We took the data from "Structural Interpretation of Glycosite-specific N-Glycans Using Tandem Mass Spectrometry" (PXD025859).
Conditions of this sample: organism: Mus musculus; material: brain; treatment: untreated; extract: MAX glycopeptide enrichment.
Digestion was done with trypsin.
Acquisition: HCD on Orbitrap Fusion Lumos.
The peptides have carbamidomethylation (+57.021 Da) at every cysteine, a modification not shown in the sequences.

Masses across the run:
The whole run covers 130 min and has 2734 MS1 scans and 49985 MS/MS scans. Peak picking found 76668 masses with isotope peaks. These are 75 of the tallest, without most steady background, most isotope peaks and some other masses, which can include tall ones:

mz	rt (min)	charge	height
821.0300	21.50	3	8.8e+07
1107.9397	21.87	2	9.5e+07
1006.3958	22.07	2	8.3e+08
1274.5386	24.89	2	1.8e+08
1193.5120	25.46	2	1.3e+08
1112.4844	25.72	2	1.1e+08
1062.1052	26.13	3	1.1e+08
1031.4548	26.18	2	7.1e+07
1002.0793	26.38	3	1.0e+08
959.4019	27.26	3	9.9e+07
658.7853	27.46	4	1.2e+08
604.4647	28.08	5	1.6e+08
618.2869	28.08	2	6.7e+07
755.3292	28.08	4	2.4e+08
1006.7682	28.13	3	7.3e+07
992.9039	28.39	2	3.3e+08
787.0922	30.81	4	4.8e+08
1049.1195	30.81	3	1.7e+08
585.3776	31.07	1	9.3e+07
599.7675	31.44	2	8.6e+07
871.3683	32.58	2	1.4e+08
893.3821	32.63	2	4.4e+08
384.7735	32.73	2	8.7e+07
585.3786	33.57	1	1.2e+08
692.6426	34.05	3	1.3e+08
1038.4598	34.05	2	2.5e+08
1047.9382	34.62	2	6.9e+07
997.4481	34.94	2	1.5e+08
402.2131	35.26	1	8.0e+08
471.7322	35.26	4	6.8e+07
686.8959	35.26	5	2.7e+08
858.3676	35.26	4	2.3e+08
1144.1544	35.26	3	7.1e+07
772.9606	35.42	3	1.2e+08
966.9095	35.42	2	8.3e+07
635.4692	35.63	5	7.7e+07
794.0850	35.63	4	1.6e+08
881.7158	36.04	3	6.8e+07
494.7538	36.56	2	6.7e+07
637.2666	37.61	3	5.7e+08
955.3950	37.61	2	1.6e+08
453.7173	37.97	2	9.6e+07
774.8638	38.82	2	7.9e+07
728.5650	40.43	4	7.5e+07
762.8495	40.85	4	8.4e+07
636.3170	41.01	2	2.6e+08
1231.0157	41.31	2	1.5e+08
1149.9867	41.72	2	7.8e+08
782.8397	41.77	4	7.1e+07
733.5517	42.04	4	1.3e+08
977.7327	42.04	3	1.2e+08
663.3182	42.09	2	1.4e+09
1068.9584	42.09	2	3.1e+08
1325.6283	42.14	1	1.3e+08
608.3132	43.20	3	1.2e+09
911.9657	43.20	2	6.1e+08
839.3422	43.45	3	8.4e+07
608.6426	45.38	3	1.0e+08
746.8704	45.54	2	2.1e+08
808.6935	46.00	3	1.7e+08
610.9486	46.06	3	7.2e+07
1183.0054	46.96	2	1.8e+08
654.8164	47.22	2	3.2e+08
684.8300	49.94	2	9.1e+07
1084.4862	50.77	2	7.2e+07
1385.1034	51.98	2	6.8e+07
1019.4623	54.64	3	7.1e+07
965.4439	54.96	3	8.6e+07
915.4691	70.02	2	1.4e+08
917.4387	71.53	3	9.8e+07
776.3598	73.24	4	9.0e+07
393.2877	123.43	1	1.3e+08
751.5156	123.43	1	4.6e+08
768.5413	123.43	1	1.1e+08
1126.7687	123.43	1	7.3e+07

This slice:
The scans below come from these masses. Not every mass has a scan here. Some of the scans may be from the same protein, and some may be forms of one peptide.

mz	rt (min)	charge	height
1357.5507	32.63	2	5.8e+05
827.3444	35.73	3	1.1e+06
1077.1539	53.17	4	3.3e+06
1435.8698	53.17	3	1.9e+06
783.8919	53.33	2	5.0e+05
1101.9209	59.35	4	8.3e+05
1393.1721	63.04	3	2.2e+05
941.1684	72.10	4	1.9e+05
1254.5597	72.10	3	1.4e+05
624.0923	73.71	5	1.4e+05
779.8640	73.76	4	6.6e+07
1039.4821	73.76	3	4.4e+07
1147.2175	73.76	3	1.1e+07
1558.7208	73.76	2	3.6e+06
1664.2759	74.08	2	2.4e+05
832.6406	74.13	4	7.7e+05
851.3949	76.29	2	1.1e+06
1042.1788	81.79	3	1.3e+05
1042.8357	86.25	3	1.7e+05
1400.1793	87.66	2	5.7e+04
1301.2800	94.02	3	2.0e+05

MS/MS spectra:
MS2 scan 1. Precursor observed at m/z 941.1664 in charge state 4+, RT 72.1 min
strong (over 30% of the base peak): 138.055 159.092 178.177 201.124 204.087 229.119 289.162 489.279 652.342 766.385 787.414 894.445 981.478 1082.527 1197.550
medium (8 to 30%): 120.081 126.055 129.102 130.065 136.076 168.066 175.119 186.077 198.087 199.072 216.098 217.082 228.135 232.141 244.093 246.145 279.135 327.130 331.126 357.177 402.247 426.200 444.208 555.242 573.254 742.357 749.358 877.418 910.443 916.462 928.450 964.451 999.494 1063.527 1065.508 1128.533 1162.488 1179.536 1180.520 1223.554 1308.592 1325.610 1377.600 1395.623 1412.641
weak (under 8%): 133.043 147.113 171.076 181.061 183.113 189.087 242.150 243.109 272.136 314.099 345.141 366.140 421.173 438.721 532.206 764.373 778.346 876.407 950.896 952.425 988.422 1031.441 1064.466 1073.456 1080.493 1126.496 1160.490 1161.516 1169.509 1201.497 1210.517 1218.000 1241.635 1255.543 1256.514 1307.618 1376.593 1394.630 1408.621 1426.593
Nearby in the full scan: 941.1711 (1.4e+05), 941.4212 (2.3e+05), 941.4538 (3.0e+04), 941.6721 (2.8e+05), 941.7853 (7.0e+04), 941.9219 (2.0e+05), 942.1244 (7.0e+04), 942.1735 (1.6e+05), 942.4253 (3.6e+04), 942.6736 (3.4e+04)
Ion assignments: 120.081: Imm-F, 136.076: Imm-Y, 159.092: Imm-W, 171.076: int. TS-H2O, 175.119: y1, 189.087: int. TS, 198.087: int. QS-H2O, 199.072: int. SE-H2O, 201.124: a2, 216.098: int. QS, 217.082: int. SE, 228.135: int. GVA, 229.119: b2, 232.141: y2, 242.150: int. LQ, 243.109: int. QN, 244.093: int. QD, 272.136: y3-NH3, 289.162: y3, 327.130: int. QSE-H2O, 331.126: int. SQD, 345.141: int. QSE, 357.177: b3, 402.247: y4, 421.173: int. SEFG, 426.200: b4-H2O, 438.721: y8-H2O++, 444.208: b4, 489.279: y5, 555.242: b5-H2O, 573.254: b5, 652.342: y6, 749.358: y7-NH3, 766.385: y7, 876.407: b8, 877.418: y8-NH3, 894.445: y8, 964.451: y9-NH3, 981.478: y9, 1073.456: b21-H2O++, 1082.527: y10, 1179.536: y11-H2O, 1180.520: y11-NH3, 1197.550: y11, 1210.517: b23-NH3++, 1308.592: y12-NH3, 1325.610: y12, 1394.630: y13-H2O, 1395.623: y13-NH3, 1412.641: y13
Assignment: DLQSEFGVATDSHHSSFGSSSWSQDTSQNYSLGGR
P(correct): 0.99
Lower-ranked matches: none close
Source protein: 182 kDa tankyrase-1-binding protein (Tnks1bp1, P58871)

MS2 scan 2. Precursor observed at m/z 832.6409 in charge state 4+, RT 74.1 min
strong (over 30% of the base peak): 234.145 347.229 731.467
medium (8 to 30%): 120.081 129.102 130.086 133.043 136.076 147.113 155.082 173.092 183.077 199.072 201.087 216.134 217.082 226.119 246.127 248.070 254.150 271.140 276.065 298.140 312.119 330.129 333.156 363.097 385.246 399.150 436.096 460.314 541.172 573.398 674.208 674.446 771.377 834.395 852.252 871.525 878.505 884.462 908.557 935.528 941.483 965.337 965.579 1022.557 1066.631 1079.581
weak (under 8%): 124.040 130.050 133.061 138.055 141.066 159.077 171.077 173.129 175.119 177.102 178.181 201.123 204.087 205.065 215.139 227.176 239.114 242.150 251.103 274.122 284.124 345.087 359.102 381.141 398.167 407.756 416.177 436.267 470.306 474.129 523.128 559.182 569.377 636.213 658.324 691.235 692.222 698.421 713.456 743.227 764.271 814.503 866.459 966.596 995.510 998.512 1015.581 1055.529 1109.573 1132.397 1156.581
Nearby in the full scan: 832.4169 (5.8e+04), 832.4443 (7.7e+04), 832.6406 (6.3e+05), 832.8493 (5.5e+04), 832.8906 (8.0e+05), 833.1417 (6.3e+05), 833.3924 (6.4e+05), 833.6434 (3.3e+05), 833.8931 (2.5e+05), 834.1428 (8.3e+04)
Ion assignments: 120.081: Imm-F, 129.102: y1-H2O, 130.086: y1-NH3, 133.043: Imm-C(cam), 141.066: int. GT-H2O, 147.113: y1, 159.077: int. GT, 173.092: a2, 173.129: int. SL-CO, 183.077: b2-H2O, 199.072: int. ES-H2O, 201.087: b2, 201.123: int. SL, 205.065: int. GM[Oxidation], 215.139: int. LT, 216.134: y2-H2O, 217.082: int. ES, 227.176: int. LL, 234.145: y2, 239.114: int. TH, 242.150: int. LQ, 246.127: int. CL-CO, 248.070: int. SC, 274.122: int. CL, 276.065: int. CD, 312.119: b3-H2O, 330.129: b3, 333.156: int. QGF, 345.087: int. SCD-H2O, 347.229: y3, 363.097: int. SCD, 385.246: int. GTLL, 399.150: b4-H2O, 436.096: int. CDC, 460.314: y4, 523.128: int. SCDC, 559.182: b5-H2O, 573.398: y5, 674.208: b6-H2O, 674.446: y6, 692.222: b6, 713.456: y7-H2O, 731.467: y7, 814.503: y8-CH4SO, 852.252: b7, 871.525: y9-CH4SO, 878.505: y8, 935.528: y9, 965.337: b8, 1015.581: y11-CH4SO, 1022.557: y10, 1079.581: y11, 1109.573: y23-NH3++, 1132.397: b10-H2O
Assignment: EAESCDCLQGFQLTHSLGGGTGSGM[Oxidation]GTLLISK
P(correct): 0.80
Lower-ranked matches: EAESCDCLQGFQLTHSLGGGTGSGM[Oxidation]GTLLLSK 0.15
Leucine and isoleucine cannot be told apart here.
Source protein: Tubulin beta-4B chain (Tubb4b, P68372) (or a close relative)
Probably mixed in: GVNIGGAGSYIYEKPQTEAPQVTGPIEVPVVR, charge 4, m/z 832.19; its peaks: 175.119: y1, 271.140: b3, 470.306: y4, 569.377: y5, 698.421: y6, 908.557: y8, 965.579: y9, 1066.631: y10

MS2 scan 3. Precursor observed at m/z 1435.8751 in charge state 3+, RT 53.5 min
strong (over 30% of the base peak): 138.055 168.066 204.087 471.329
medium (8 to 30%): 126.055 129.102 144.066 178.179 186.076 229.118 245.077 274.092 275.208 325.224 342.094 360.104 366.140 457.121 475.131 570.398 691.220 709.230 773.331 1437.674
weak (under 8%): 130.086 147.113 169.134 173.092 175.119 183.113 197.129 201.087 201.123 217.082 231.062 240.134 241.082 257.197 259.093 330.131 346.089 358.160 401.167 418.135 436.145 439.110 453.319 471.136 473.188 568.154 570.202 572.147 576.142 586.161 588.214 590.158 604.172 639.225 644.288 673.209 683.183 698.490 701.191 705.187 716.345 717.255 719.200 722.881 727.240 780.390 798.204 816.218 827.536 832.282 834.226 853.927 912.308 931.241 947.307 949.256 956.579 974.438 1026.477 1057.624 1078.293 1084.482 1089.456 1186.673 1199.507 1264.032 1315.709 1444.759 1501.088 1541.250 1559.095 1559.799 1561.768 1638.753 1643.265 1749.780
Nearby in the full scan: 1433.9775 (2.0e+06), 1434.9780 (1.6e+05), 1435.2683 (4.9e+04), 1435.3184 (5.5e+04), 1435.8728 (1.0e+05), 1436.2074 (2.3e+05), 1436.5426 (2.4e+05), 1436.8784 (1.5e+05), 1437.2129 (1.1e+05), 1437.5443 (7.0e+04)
Ion assignments: 129.102: y1-H2O, 130.086: y1-NH3, 147.113: y1, 201.123: a2, 229.118: b2, 257.197: y2-H2O, 275.208: y2, 325.224: int. KVP, 342.094: int. DED-H2O, 346.089: int. DDD, 358.160: b3, 360.104: int. DED, 453.319: y4-H2O, 471.329: y4, 473.188: b4, 475.131: int. DEDD, 570.202: b5-H2O, 570.398: y5, 588.214: b5, 698.490: y6, 717.255: b6, 722.881: y12++, 780.390: y13++, 827.536: y7, 832.282: b7, 853.927: y14++, 947.307: b8, 956.579: y8, 1026.477: y17++, 1057.624: y9, 1186.673: y10, 1315.709: y11, 1444.759: y12, 1559.799: y13
Assignment: LDEDDEDDDEDDEDDEDDDDDDFDEEETEEKVPVKK
P(correct): 0.99
Lower-ranked matches: none close
Source protein: Nucleophosmin (Npm1, Q61937)

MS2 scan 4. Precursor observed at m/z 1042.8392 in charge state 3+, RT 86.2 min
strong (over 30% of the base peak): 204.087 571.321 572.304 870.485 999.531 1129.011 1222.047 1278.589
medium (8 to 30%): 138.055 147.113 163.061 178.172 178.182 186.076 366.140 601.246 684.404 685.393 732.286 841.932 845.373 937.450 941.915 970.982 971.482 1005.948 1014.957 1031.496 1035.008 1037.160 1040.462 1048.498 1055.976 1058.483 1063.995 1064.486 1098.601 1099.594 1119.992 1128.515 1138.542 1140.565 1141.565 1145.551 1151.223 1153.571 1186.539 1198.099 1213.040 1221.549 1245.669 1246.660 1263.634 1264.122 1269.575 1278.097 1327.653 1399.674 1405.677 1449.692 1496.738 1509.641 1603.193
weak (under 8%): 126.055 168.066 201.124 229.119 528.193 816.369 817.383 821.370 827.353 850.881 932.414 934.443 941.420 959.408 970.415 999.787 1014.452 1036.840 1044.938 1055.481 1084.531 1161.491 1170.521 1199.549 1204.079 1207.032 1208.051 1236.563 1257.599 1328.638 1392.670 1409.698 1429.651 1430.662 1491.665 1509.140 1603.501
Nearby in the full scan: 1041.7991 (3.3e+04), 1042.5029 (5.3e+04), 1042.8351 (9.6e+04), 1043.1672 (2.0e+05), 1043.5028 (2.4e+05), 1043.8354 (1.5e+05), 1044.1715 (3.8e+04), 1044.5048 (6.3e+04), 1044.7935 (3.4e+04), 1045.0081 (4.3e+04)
Ion assignments: 147.113: y1, 201.124: a2, 229.119: b2, 571.321: y5, 601.246: b5, 684.404: y6, 732.286: b6, 816.369: b14++, 817.383: a7, 827.353: b7-H2O, 845.373: b7, 850.881: b15-H2O++, 870.485: y7, 932.414: b16-H2O++, 941.420: b16++, 941.915: b16++ isotope, 959.408: b8, 970.982: y16++, 971.482: y16++ isotope, 999.531: y8, 1005.948: b17-H2O++, 1014.957: b17++, 1035.008: y17++, 1036.840: p-H2O+++, 1037.160: p-NH3+++, 1040.462: b9-H2O, 1055.481: b18-H2O++, 1055.976: b18-NH3++, 1058.483: b9, 1064.486: b18++, 1084.531: y18++, 1098.601: y9, 1119.992: b19-H2O++, 1129.011: b19++, 1141.565: y19++, 1186.539: b10, 1198.099: y20++, 1213.040: b20-H2O++, 1222.047: b20++, 1245.669: y10, 1263.634: y21++, 1269.575: b21-H2O++, 1278.589: b21++, 1327.653: y22++, 1429.651: b12, 1430.662: b12 isotope, 1449.692: y24++
Assignment: EVDEQMLNVQN[Deamidated]KN[Deamidated]SSYFVEWIPNNVK
P(correct): 0.75
Lower-ranked matches: EVDEQMLNVQ[Deamidated]N[Deamidated]KNSSYFVEWIPNNVK 0.10; EVDEQMLNVQ[Deamidated]NKN[Deamidated]SSYFVEWIPNNVK 0.05
These differ only in where the modification sits.
Source protein: Tubulin beta-4B chain (Tubb4b, P68372) (or a close relative)

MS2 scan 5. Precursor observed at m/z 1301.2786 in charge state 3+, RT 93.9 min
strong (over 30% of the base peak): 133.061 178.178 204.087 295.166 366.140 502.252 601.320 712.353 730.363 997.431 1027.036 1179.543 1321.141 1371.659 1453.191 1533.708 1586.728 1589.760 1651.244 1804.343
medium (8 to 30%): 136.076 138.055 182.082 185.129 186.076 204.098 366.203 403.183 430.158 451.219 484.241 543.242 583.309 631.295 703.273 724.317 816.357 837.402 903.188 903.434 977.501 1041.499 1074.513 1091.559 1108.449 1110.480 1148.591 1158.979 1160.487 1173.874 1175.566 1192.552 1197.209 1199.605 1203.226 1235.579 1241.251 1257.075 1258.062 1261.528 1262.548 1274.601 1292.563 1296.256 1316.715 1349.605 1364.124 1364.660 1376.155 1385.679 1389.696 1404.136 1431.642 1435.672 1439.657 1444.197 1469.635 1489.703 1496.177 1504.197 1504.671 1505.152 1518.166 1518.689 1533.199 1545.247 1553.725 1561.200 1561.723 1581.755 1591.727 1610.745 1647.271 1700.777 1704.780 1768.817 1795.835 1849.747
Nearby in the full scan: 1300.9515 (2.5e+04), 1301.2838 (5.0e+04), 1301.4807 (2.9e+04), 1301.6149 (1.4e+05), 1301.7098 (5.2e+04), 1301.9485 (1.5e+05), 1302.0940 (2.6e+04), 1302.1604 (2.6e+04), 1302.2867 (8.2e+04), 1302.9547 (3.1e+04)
Ion assignments: 136.076: Imm-Y, 182.082: y1, 185.129: int. AL, 295.166: y2, 366.203: y3, 403.183: b4, 430.158: int. DNEA, 484.241: b5-H2O, 502.252: b5, 583.309: b6-H2O, 601.320: b6, 712.353: b7-H2O, 724.317: y6, 730.363: b7, 837.402: y7, 977.501: b18++, 997.431: y8, 1027.036: b19++, 1091.559: b20++, 1148.591: b21++, 1160.487: y9, 1175.566: b11, 1257.075: y21++, 1321.141: b24++, 1364.124: y23++, 1371.659: b25++, 1389.696: b13, 1444.197: b26-H2O++, 1453.191: b26++, 1533.199: b27++, 1533.708: b27++ isotope, 1586.728: y27++, 1589.760: b28++, 1647.271: b29++, 1651.244: y28++, 1700.777: y29++, 1768.817: b31++, 1804.343: b32++, 1849.747: y15
Assignment: VSDTVVEPYNATLSVHQLVENTDETYCIDNEALY
P(correct): 0.99
Lower-ranked matches: none close
Source protein: Tubulin beta-4B chain (Tubb4b, P68372) (or a close relative)

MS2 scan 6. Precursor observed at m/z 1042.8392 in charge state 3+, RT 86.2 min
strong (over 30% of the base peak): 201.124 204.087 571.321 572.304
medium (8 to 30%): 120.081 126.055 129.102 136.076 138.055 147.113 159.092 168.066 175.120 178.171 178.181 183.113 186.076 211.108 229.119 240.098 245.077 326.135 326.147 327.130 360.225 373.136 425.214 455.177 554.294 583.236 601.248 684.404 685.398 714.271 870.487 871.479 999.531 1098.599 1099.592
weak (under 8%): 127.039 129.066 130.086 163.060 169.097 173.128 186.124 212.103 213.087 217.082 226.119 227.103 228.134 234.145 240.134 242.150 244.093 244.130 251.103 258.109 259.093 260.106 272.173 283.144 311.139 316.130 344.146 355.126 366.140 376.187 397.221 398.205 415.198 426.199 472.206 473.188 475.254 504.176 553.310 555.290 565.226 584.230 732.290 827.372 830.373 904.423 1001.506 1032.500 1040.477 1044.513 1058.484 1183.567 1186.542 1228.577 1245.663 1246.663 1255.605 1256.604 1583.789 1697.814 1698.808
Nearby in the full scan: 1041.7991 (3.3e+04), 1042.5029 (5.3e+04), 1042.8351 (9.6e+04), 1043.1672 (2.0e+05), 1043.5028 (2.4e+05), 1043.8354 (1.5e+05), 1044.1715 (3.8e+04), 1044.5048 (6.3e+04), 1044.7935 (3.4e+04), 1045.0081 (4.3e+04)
Ion assignments: 120.081: Imm-F, 129.102: y1-H2O, 130.086: y1-NH3, 136.076: Imm-Y, 147.113: y1, 159.092: Imm-W, 201.124: a2, 211.108: b2-H2O, 212.103: int. PN, 217.082: int. DE-CO, 228.134: int. LN, 229.119: b2, 240.098: int. EQ-H2O, 244.130: int. KN[Deamidated], 245.077: int. DE, 251.103: int. SY, 258.109: int. EQ, 260.106: int. QM, 283.144: int. YF-CO, 311.139: int. YF, 316.130: int. EW, 326.135: b3-H2O, 326.147: int. PNN, 344.146: b3, 355.126: int. DEQ-H2O, 360.225: y3, 373.136: int. DEQ, 376.187: int. FVE, 397.221: int. WIP, 415.198: int. VEW, 425.214: int. PNNV, 455.177: b4-H2O, 472.206: int. VDEQ, 473.188: b4, 504.176: int. DEQM, 554.294: y5-NH3, 571.321: y5, 583.236: b5-H2O, 601.248: b5, 684.404: y6, 714.271: b6-H2O, 732.290: b6, 870.487: y7, 999.531: y8, 1040.477: b9-H2O, 1058.484: b9, 1098.599: y9, 1186.542: b10, 1245.663: y10, 1246.663: y10 isotope, 1697.814: y14, 1698.808: y14 isotope
Assignment: EVDEQMLNVQNKN[Deamidated]SSYFVEWIPNNVK picked at isotope +1
P(correct): 0.85
Lower-ranked matches: something else 0.15
Source protein: Tubulin beta-4B chain (Tubb4b, P68372) (or a close relative)

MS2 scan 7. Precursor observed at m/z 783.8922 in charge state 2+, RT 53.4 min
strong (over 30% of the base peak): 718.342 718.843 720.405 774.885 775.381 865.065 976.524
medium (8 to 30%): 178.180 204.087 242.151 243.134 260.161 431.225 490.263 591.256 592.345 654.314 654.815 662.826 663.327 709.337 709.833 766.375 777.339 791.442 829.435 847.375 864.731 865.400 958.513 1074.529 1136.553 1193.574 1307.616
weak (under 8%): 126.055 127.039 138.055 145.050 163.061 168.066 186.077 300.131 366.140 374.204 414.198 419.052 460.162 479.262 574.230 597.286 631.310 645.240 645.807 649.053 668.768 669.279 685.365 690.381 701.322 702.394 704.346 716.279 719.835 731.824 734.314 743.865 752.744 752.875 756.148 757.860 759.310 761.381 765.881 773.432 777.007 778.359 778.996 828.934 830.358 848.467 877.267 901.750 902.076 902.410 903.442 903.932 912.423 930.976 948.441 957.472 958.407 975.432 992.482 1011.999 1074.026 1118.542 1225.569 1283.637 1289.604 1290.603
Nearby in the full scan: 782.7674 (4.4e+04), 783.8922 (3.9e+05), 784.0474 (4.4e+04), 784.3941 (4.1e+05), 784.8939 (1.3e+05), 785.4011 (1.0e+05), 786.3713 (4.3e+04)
Ion assignments: 242.151: y2-H2O, 243.134: b2, 260.161: y2, 300.131: int. GNQ, 374.204: y3, 414.198: y4-NH3, 431.225: y4, 460.162: int. QCGN, 479.262: b4, 574.230: y5-NH3, 591.256: y5, 592.345: b5, 597.286: b11++, 654.314: b12++, 654.815: b12++ isotope, 662.826: y12++, 663.327: y12++ isotope, 702.394: b6-H2O, 709.337: b13-H2O++, 709.833: b13-NH3++, 718.342: b13++, 718.843: b13++ isotope, 720.405: b6, 759.310: y7-NH3, 773.432: b7-H2O, 774.885: p-H2O++, 775.381: p-NH3++, 791.442: b7, 847.375: y8, 848.467: b8, 958.407: y9-NH3, 958.513: b9-H2O, 975.432: y9, 976.524: b9, 1118.542: b10-H2O, 1136.553: b10, 1193.574: b11, 1225.569: y11, 1289.604: b12-H2O, 1290.603: b12-NH3, 1307.616: b12
Assignment: EIVHIQAGQCGNQI
P(correct): 0.50
Lower-ranked matches: EIVHLQAGQCGNQI 0.50
Leucine and isoleucine cannot be told apart here.
Source protein: Tubulin beta-4B chain (Tubb4b, P68372) (or a close relative)

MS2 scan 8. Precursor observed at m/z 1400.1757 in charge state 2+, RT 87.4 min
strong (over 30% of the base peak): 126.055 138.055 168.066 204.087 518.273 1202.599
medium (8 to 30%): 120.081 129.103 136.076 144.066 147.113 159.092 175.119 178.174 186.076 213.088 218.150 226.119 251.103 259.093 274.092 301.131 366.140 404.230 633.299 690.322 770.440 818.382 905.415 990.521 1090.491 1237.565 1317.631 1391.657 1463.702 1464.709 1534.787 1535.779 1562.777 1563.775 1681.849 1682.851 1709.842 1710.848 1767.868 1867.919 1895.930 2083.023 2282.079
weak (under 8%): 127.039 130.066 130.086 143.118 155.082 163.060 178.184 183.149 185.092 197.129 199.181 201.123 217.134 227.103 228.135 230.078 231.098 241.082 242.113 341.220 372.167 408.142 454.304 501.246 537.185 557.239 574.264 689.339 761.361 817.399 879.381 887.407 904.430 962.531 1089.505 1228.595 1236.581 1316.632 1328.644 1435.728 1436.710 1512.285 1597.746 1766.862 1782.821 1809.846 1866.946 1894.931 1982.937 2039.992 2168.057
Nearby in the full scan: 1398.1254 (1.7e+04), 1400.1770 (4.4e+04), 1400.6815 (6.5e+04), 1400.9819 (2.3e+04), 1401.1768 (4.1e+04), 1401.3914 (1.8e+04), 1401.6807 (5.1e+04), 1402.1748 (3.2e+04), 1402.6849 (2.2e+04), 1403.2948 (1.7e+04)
Ion assignments: 120.081: Imm-F, 129.103: y1-H2O, 130.086: y1-NH3, 147.113: y1, 159.092: Imm-W, 201.123: y2-NH3, 218.150: y2, 242.113: b3, 372.167: int. NWA, 404.230: y3, 501.246: y4-NH3, 518.273: y4, 557.239: b6-NH3, 574.264: b6, 633.299: y5, 690.322: y6, 761.361: y7, 817.399: b8-NH3, 818.382: y8, 887.407: y9-H2O, 905.415: y9, 990.521: b9, 1090.491: y11, 1202.599: b11, 1237.565: y12, 1316.632: b12, 1391.657: p-NH3++, 1463.702: b13, 1464.709: b13 isotope, 1534.787: a14, 1562.777: b14, 1563.775: b14 isotope, 1597.746: y15, 1681.849: a15, 1682.851: a15 isotope, 1709.842: b15, 1710.848: b15 isotope, 1766.862: b16, 1767.868: b16 isotope, 1894.931: b17, 1895.930: b17 isotope, 2282.079: b22
Assignment: SGPFGQIFRPDNFVFGQSGAGN[Deamidated]NWAK
P(correct): 0.99
Lower-ranked matches: none close
Source protein: Tubulin beta-4B chain (Tubb4b, P68372) (or a close relative)

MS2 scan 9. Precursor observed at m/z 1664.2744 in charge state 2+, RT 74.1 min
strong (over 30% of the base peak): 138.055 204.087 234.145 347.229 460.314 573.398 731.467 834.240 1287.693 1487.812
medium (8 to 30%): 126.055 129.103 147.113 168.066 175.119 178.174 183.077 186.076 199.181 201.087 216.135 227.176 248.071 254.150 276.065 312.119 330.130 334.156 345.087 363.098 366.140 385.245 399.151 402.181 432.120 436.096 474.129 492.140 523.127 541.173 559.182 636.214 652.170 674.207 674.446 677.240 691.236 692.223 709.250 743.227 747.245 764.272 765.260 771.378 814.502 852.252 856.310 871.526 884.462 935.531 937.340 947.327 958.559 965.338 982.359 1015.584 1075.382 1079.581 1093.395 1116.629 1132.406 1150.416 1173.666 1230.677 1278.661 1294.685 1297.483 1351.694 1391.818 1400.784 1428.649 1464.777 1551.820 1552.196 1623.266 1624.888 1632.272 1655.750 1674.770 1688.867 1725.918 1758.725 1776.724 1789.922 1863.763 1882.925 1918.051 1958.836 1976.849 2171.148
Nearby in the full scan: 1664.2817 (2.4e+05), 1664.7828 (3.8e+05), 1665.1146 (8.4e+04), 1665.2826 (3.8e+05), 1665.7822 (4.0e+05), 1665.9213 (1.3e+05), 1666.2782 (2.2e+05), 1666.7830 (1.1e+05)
Ion assignments: 129.103: y1-H2O, 147.113: y1, 183.077: b2-H2O, 199.181: int. LL-CO, 201.087: b2, 216.135: y2-H2O, 227.176: int. LL, 234.145: y2, 248.071: int. SC, 276.065: int. CD, 312.119: b3-H2O, 330.130: b3, 345.087: int. SCD-H2O, 347.229: y3, 363.098: int. SCD, 385.245: int. GTLL, 399.151: b4-H2O, 402.181: int. CLQ, 436.096: int. CDC, 460.314: y4, 492.140: int. ESCD, 523.127: int. SCDC, 559.182: b5-H2O, 573.398: y5, 674.207: b6-H2O, 674.446: y6, 692.223: b6, 731.467: y7, 814.502: y8-CH4SO, 834.240: b7-H2O, 852.252: b7, 871.526: y9-CH4SO, 935.531: y9, 937.340: a8, 947.327: b8-H2O, 958.559: y10-CH4SO, 965.338: b8, 1015.584: y11-CH4SO, 1075.382: b9-H2O, 1079.581: y11, 1093.395: b9, 1116.629: y12-CH4SO, 1132.406: b10-H2O, 1150.416: b10, 1230.677: y14-CH4SO, 1287.693: y15-CH4SO, 1297.483: b11, 1351.694: y15, 1400.784: y16-CH4SO, 1464.777: y16, 1487.812: y17-CH4SO, 1551.820: y17, 1632.272: p-CH4SO++, 1655.750: p-NH3++, 1688.867: y18, 1725.918: y19-CH4SO, 1758.725: b15-H2O, 1776.724: b15, 1789.922: y19, 1863.763: b16, 1958.836: b17-H2O, 1976.849: b17, 2171.148: y23-CH4SO
Assignment: EAESCDCLQGFQLTHSLGGGTGSGM[Oxidation]GTLLISK
P(correct): 0.80
Lower-ranked matches: EAESCDCLQGFQLTHSLGGGTGSGM[Oxidation]GTLLLSK 0.15
Leucine and isoleucine cannot be told apart here.
Source protein: Tubulin beta-4B chain (Tubb4b, P68372) (or a close relative)

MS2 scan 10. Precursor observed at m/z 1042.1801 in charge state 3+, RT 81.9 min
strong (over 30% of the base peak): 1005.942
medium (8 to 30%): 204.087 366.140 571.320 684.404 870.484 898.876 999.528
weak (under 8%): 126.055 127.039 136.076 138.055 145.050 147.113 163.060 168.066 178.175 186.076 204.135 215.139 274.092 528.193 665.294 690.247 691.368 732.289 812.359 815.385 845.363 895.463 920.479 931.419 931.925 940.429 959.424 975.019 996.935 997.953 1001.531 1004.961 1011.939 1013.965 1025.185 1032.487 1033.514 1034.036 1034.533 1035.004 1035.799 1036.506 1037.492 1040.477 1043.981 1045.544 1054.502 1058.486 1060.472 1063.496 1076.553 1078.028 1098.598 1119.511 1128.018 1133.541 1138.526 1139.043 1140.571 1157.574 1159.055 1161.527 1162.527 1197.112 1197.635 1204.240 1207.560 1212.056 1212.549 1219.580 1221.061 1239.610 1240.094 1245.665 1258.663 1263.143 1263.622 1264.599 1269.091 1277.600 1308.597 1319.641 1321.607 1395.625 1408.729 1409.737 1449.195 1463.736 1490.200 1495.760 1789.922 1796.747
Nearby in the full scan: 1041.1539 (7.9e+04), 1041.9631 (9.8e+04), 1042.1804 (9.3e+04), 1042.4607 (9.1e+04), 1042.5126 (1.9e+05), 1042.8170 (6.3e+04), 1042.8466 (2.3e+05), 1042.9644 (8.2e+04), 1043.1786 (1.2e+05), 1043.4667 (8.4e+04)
Ion assignments: 136.076: Imm-Y, 147.113: y1, 571.320: y5, 684.404: y6, 732.289: b6, 815.385: b14++, 845.363: b7, 870.484: y7, 931.419: b16-H2O++, 931.925: b16-NH3++, 940.429: b16++, 959.424: b8, 999.528: y8, 1004.961: b17-H2O++, 1013.965: b17++, 1036.506: p-NH3+++, 1040.477: b9-H2O, 1054.502: b18-H2O++, 1058.486: b9, 1063.496: b18++, 1098.598: y9, 1119.511: b19-NH3++, 1128.018: b19++, 1140.571: y19++, 1197.112: y20++, 1212.056: b20-H2O++, 1212.549: b20-NH3++, 1221.061: b20++, 1245.665: y10, 1269.091: b21-NH3++, 1277.600: b21++, 1408.729: y11, 1409.737: y11 isotope, 1495.760: y12
Assignment: EVDEQMLNVQNKNSSYFVEWIPNNVK
P(correct): 0.99
Lower-ranked matches: none close
Source protein: Tubulin beta-4B chain (Tubb4b, P68372) (or a close relative)

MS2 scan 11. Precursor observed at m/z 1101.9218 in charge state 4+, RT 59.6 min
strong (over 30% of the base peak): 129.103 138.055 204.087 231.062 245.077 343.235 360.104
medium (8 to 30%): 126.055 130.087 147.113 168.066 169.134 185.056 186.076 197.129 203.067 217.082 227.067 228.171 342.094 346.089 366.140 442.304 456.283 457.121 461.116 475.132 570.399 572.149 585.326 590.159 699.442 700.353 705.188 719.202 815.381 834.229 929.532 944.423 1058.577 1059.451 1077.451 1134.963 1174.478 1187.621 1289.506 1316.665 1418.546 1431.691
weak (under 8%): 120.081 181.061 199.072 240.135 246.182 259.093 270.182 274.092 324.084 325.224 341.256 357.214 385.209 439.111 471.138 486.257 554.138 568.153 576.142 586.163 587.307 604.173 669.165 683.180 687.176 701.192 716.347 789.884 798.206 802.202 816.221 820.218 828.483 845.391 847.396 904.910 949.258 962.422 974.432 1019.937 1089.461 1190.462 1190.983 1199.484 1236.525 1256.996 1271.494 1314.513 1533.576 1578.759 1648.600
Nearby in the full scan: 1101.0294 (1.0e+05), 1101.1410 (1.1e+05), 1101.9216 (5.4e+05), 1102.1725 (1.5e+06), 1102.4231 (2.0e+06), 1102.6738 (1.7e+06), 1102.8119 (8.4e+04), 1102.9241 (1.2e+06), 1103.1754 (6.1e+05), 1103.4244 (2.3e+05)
Ion assignments: 120.081: Imm-F, 129.103: y1-H2O, 130.087: y1-NH3, 147.113: y1, 169.134: int. VP-CO, 197.129: int. VP, 203.067: int. DD-CO, 217.082: int. DE-CO, 227.067: int. DE-H2O, 228.171: b2, 231.062: int. DD, 245.077: int. DE, 246.182: y2, 259.093: int. EE, 325.224: y3-H2O, 341.256: b3, 342.094: int. DED-H2O, 343.235: y3, 346.089: int. DDD, 357.214: int. KLD, 360.104: int. DED, 442.304: y4, 456.283: b4, 461.116: int. DDDD, 475.132: int. DEDD, 486.257: int. KLDE, 570.399: y5, 585.326: b5, 699.442: y6, 700.353: b6, 716.347: y12++, 789.884: y13++, 815.381: b7, 828.483: y7, 847.396: y14++, 904.910: y15++, 929.532: y8, 944.423: b8, 962.422: y16++, 1019.937: y17++, 1058.577: y9, 1059.451: b9, 1077.451: y18++, 1134.963: y19++, 1174.478: b10, 1187.621: y10, 1190.983: y20-NH3++, 1199.484: y20++, 1256.996: y21++, 1271.494: b11-H2O, 1289.506: b11, 1314.513: y22++, 1316.665: y11, 1418.546: b12, 1431.691: y12, 1533.576: b13, 1578.759: y13, 1648.600: b14
Assignment: VKLDEDDEDDDEDDEDDEDDDDDDFDEEETEEKVPVK
P(correct): 0.99
Lower-ranked matches: none close
Source protein: Nucleophosmin (Npm1, Q61937)

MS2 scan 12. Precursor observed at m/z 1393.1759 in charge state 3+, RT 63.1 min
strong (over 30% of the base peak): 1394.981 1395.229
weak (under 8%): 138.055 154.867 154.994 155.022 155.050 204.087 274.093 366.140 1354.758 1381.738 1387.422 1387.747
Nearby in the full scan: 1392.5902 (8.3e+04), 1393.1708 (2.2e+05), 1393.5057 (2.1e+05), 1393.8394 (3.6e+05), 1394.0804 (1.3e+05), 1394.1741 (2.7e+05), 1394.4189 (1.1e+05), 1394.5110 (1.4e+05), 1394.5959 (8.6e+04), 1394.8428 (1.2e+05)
Ion assignments: none made
Assignment: LDEDDEDDDEDDEDDEDDDDDDFDEEETEEKVPVK
P(correct): 0.60
Lower-ranked matches: something else 0.40
Source protein: Nucleophosmin (Npm1, Q61937), if the peptide is right

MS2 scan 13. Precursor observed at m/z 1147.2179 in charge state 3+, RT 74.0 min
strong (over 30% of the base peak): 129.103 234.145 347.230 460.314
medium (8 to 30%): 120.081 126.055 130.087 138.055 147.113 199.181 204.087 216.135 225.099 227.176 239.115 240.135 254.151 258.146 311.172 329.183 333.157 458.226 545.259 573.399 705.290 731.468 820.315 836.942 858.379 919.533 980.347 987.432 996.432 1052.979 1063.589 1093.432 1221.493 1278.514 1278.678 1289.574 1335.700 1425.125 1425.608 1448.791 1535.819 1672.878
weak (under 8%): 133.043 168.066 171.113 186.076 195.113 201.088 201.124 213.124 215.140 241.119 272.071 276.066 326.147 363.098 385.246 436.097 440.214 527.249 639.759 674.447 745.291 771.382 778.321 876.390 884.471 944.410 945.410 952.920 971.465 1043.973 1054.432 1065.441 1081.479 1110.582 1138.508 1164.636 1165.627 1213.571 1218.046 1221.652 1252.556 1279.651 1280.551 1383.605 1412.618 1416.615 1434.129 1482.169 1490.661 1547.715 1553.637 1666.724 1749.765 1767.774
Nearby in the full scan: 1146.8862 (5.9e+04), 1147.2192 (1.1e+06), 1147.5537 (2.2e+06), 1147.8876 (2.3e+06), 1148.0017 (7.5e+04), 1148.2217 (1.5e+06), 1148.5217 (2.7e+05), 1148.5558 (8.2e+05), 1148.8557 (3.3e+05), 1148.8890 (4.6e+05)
Ion assignments: 120.081: Imm-F, 129.103: y1-H2O, 130.087: y1-NH3, 133.043: Imm-C(cam), 147.113: y1, 171.113: int. LG, 199.181: int. LL-CO, 201.088: int. EA, 201.124: int. SL, 215.140: int. LT, 216.135: y2-H2O, 225.099: int. HS, 227.176: int. LL, 234.145: y2, 239.115: int. TH, 240.135: b2-H2O, 241.119: b2-NH3, 258.146: b2, 276.066: int. CD, 311.172: b3-H2O, 326.147: int. THS, 329.183: b3, 333.157: int. QGF, 347.230: y3, 363.098: int. SCD, 385.246: int. GTLL, 436.097: int. CDC, 440.214: b4-H2O, 458.226: b4, 460.314: y4, 527.249: b5-H2O, 545.259: b5, 573.399: y5, 639.759: b11++, 674.447: y6, 705.290: b6, 731.468: y7, 820.315: b7, 836.942: y18++, 919.533: y9, 944.410: b16-NH3++, 952.920: b16++, 980.347: b8, 987.432: b17-H2O++, 996.432: b17++, 1043.973: b18-H2O++, 1052.979: b18++, 1063.589: y11, 1065.441: a9, 1093.432: b9, 1138.508: b21++, 1164.636: y12, 1221.493: b10, 1221.652: y13, 1252.556: b24-NH3++, 1278.514: b11, 1278.678: y14, 1289.574: b25++, 1335.700: y15, 1383.605: b27++, 1425.125: b28-H2O++, 1425.608: b28-NH3++, 1434.129: b28++, 1448.791: y16, 1482.169: b29-NH3++, 1490.661: b29++, 1535.819: y17, 1547.715: y30-NH3++, 1553.637: b13, 1666.724: b14, 1672.878: y18, 1749.765: b15-H2O, 1767.774: b15
Assignment: KEAESCDCLQGFQLTHSLGGGTGSGMGTLLISK
P(correct): 0.80
Lower-ranked matches: KEAESCDCLQGFQLTHSLGGGTGSGMGTLLLSK 0.15
Leucine and isoleucine cannot be told apart here.
Source protein: Tubulin beta-4B chain (Tubb4b, P68372) (or a close relative)

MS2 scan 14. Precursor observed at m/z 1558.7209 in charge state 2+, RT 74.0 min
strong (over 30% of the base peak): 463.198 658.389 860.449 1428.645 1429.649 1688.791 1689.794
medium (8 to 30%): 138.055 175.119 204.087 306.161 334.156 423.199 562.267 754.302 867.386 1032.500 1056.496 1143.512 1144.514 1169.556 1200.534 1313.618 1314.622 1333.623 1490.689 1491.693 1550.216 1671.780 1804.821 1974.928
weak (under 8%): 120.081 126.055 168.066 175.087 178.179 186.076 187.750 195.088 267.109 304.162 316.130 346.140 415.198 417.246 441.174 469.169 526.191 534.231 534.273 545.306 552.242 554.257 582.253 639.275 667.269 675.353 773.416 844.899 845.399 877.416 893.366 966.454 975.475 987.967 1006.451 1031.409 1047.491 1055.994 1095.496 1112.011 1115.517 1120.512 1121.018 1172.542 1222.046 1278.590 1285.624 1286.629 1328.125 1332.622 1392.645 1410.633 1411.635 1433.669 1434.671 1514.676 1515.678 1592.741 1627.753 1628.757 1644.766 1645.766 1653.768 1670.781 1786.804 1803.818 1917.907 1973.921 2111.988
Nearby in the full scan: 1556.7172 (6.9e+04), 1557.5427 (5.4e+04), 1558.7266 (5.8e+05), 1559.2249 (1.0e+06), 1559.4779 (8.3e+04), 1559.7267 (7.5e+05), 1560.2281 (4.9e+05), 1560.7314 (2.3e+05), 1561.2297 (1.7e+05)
Ion assignments: 120.081: Imm-F, 175.119: y1, 195.088: int. HG, 267.109: int. EH, 304.162: y2, 306.161: a2, 316.130: int. WE, 334.156: b2, 415.198: int. WEV, 417.246: y3, 423.199: int. HGID, 463.198: b3, 469.169: int. SDEH, 534.273: a4, 545.306: y4, 562.267: b4, 658.389: y5, 675.353: b5, 773.416: y6, 844.899: y15++, 845.399: y15++ isotope, 860.449: y7, 877.416: b7, 975.475: y8, 1006.451: b8, 1032.500: y9, 1047.491: y19-NH3++, 1055.994: y19++, 1056.496: y19++ isotope, 1112.011: y20-NH3++, 1115.517: a9, 1120.512: y20++, 1121.018: y20++ isotope, 1143.512: b9, 1144.514: b9 isotope, 1169.556: y10, 1172.542: a10, 1200.534: b10, 1285.624: a11, 1286.629: a11 isotope, 1313.618: b11, 1314.622: b11 isotope, 1332.622: y11, 1333.623: y11 isotope, 1410.633: b12-H2O, 1411.635: b12-H2O isotope, 1428.645: b12, 1429.649: b12 isotope, 1433.669: y12, 1434.671: y12 isotope, 1490.689: y13, 1491.693: y13 isotope, 1550.216: p-NH3++, 1670.781: y15-H2O, 1671.780: y15-H2O isotope, 1688.791: y15, 1689.794: y15 isotope, 1786.804: y16-NH3, 1803.818: y16, 1804.821: y16 isotope, 1973.921: y18, 1974.928: y18 isotope
Assignment: FWEVISDEHGIDPTGTYHGDSDLQLER
P(correct): 0.99
Lower-ranked matches: none close
Source protein: Tubulin beta-4B chain (Tubb4b, P68372) (or a close relative)

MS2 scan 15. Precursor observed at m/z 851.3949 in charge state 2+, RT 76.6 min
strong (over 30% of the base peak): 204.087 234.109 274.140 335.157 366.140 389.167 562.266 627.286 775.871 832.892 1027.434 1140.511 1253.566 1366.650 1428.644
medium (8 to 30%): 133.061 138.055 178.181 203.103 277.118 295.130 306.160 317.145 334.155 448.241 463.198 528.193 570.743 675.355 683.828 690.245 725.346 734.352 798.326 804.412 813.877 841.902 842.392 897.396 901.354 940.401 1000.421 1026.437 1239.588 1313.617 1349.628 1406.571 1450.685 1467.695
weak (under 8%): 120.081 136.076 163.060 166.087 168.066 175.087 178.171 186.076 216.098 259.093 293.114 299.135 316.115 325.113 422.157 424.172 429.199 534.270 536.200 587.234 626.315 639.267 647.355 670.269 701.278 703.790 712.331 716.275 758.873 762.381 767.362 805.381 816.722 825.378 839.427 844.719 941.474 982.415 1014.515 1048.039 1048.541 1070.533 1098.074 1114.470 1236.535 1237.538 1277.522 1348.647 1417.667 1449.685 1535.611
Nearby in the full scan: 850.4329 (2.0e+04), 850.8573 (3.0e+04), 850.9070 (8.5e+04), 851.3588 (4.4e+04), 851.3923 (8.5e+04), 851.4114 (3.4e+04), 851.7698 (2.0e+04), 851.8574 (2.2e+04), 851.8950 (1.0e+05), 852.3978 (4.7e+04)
Relative to scan 14, this peptide measures about 1414.65 Da lighter. Recurring here: scan 14's b2, b3, b4, b5, b11 and b12. Moved by the same mass: that scan's y15 to 274.140 (y3 here), y16 to 389.167 (y4 here).
Ion assignments: 120.081: Imm-F, 274.140: y3, 306.160: a2, 334.155: b2, 389.167: y4, 463.198: b3, 534.270: a4, 562.266: b4, 647.355: a5, 675.355: b5, 762.381: b6, 813.877: b14++, 825.378: y8, 842.392: p-H2O++, 940.401: y9, 1027.434: y10, 1140.511: y11, 1239.588: y12, 1313.617: b11, 1428.644: b12
Assignment: FWEVISDEHGIDPTG
P(correct): 0.99
Lower-ranked matches: none close
Source protein: Tubulin beta-4B chain (Tubb4b, P68372) (or a close relative)

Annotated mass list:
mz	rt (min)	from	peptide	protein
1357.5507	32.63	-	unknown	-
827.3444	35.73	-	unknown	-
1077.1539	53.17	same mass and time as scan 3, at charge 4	LDEDDEDDDEDDEDDEDDDDDDFDEEETEEKVPVKK	Npm1
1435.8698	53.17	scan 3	LDEDDEDDDEDDEDDEDDDDDDFDEEETEEKVPVKK	Npm1
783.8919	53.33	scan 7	EIVHIQAGQCGNQI (I or L uncertain)	Tubb4b (or a close relative)
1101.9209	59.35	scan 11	VKLDEDDEDDDEDDEDDEDDDDDDFDEEETEEKVPVK	Npm1
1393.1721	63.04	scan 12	LDEDDEDDDEDDEDDEDDDDDDFDEEETEEKVPVK (uncertain)	Npm1, if the peptide is right
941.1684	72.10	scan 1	DLQSEFGVATDSHHSSFGSSSWSQDTSQNYSLGGR	Tnks1bp1
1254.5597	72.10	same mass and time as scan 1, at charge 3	DLQSEFGVATDSHHSSFGSSSWSQDTSQNYSLGGR	Tnks1bp1
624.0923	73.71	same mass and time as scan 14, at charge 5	FWEVISDEHGIDPTGTYHGDSDLQLER	Tubb4b (or a close relative)
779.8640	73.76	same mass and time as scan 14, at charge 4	FWEVISDEHGIDPTGTYHGDSDLQLER	Tubb4b (or a close relative)
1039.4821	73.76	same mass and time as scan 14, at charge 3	FWEVISDEHGIDPTGTYHGDSDLQLER	Tubb4b (or a close relative)
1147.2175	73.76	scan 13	KEAESCDCLQGFQLTHSLGGGTGSGMGTLLISK (I or L uncertain)	Tubb4b (or a close relative)
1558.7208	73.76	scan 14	FWEVISDEHGIDPTGTYHGDSDLQLER	Tubb4b (or a close relative)
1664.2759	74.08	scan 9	EAESCDCLQGFQLTHSLGGGTGSGM[Oxidation]GTLLISK (I or L uncertain)	Tubb4b (or a close relative)
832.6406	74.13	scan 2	EAESCDCLQGFQLTHSLGGGTGSGM[Oxidation]GTLLISK (I or L uncertain)	Tubb4b (or a close relative)
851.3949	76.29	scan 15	FWEVISDEHGIDPTG	Tubb4b (or a close relative)
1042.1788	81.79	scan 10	EVDEQMLNVQNKNSSYFVEWIPNNVK	Tubb4b (or a close relative)
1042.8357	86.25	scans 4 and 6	EVDEQMLNVQNKN[Deamidated]SSYFVEWIPNNVK picked at isotope +1	Tubb4b (or a close relative)
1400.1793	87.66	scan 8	SGPFGQIFRPDNFVFGQSGAGN[Deamidated]NWAK	Tubb4b (or a close relative)
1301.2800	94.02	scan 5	VSDTVVEPYNATLSVHQLVENTDETYCIDNEALY	Tubb4b (or a close relative)

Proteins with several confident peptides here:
- Scans 2, 4, 5, 6, 7, 8, 9, 10, 13, 14 and 15: 8 peptides of Tubulin beta-4B chain (Tubb4b, P68372). These scans cover residues 3-16, 20-46, 78-103, 122-154, 175-208 and 325-350 of its 445 residues. Each could also come from a close relative.
- Scans 3 and 11: 2 peptides of Nucleophosmin (Npm1, Q61937). These scans cover residues 156-193 of its 292 residues. Scan 12 may belong here too.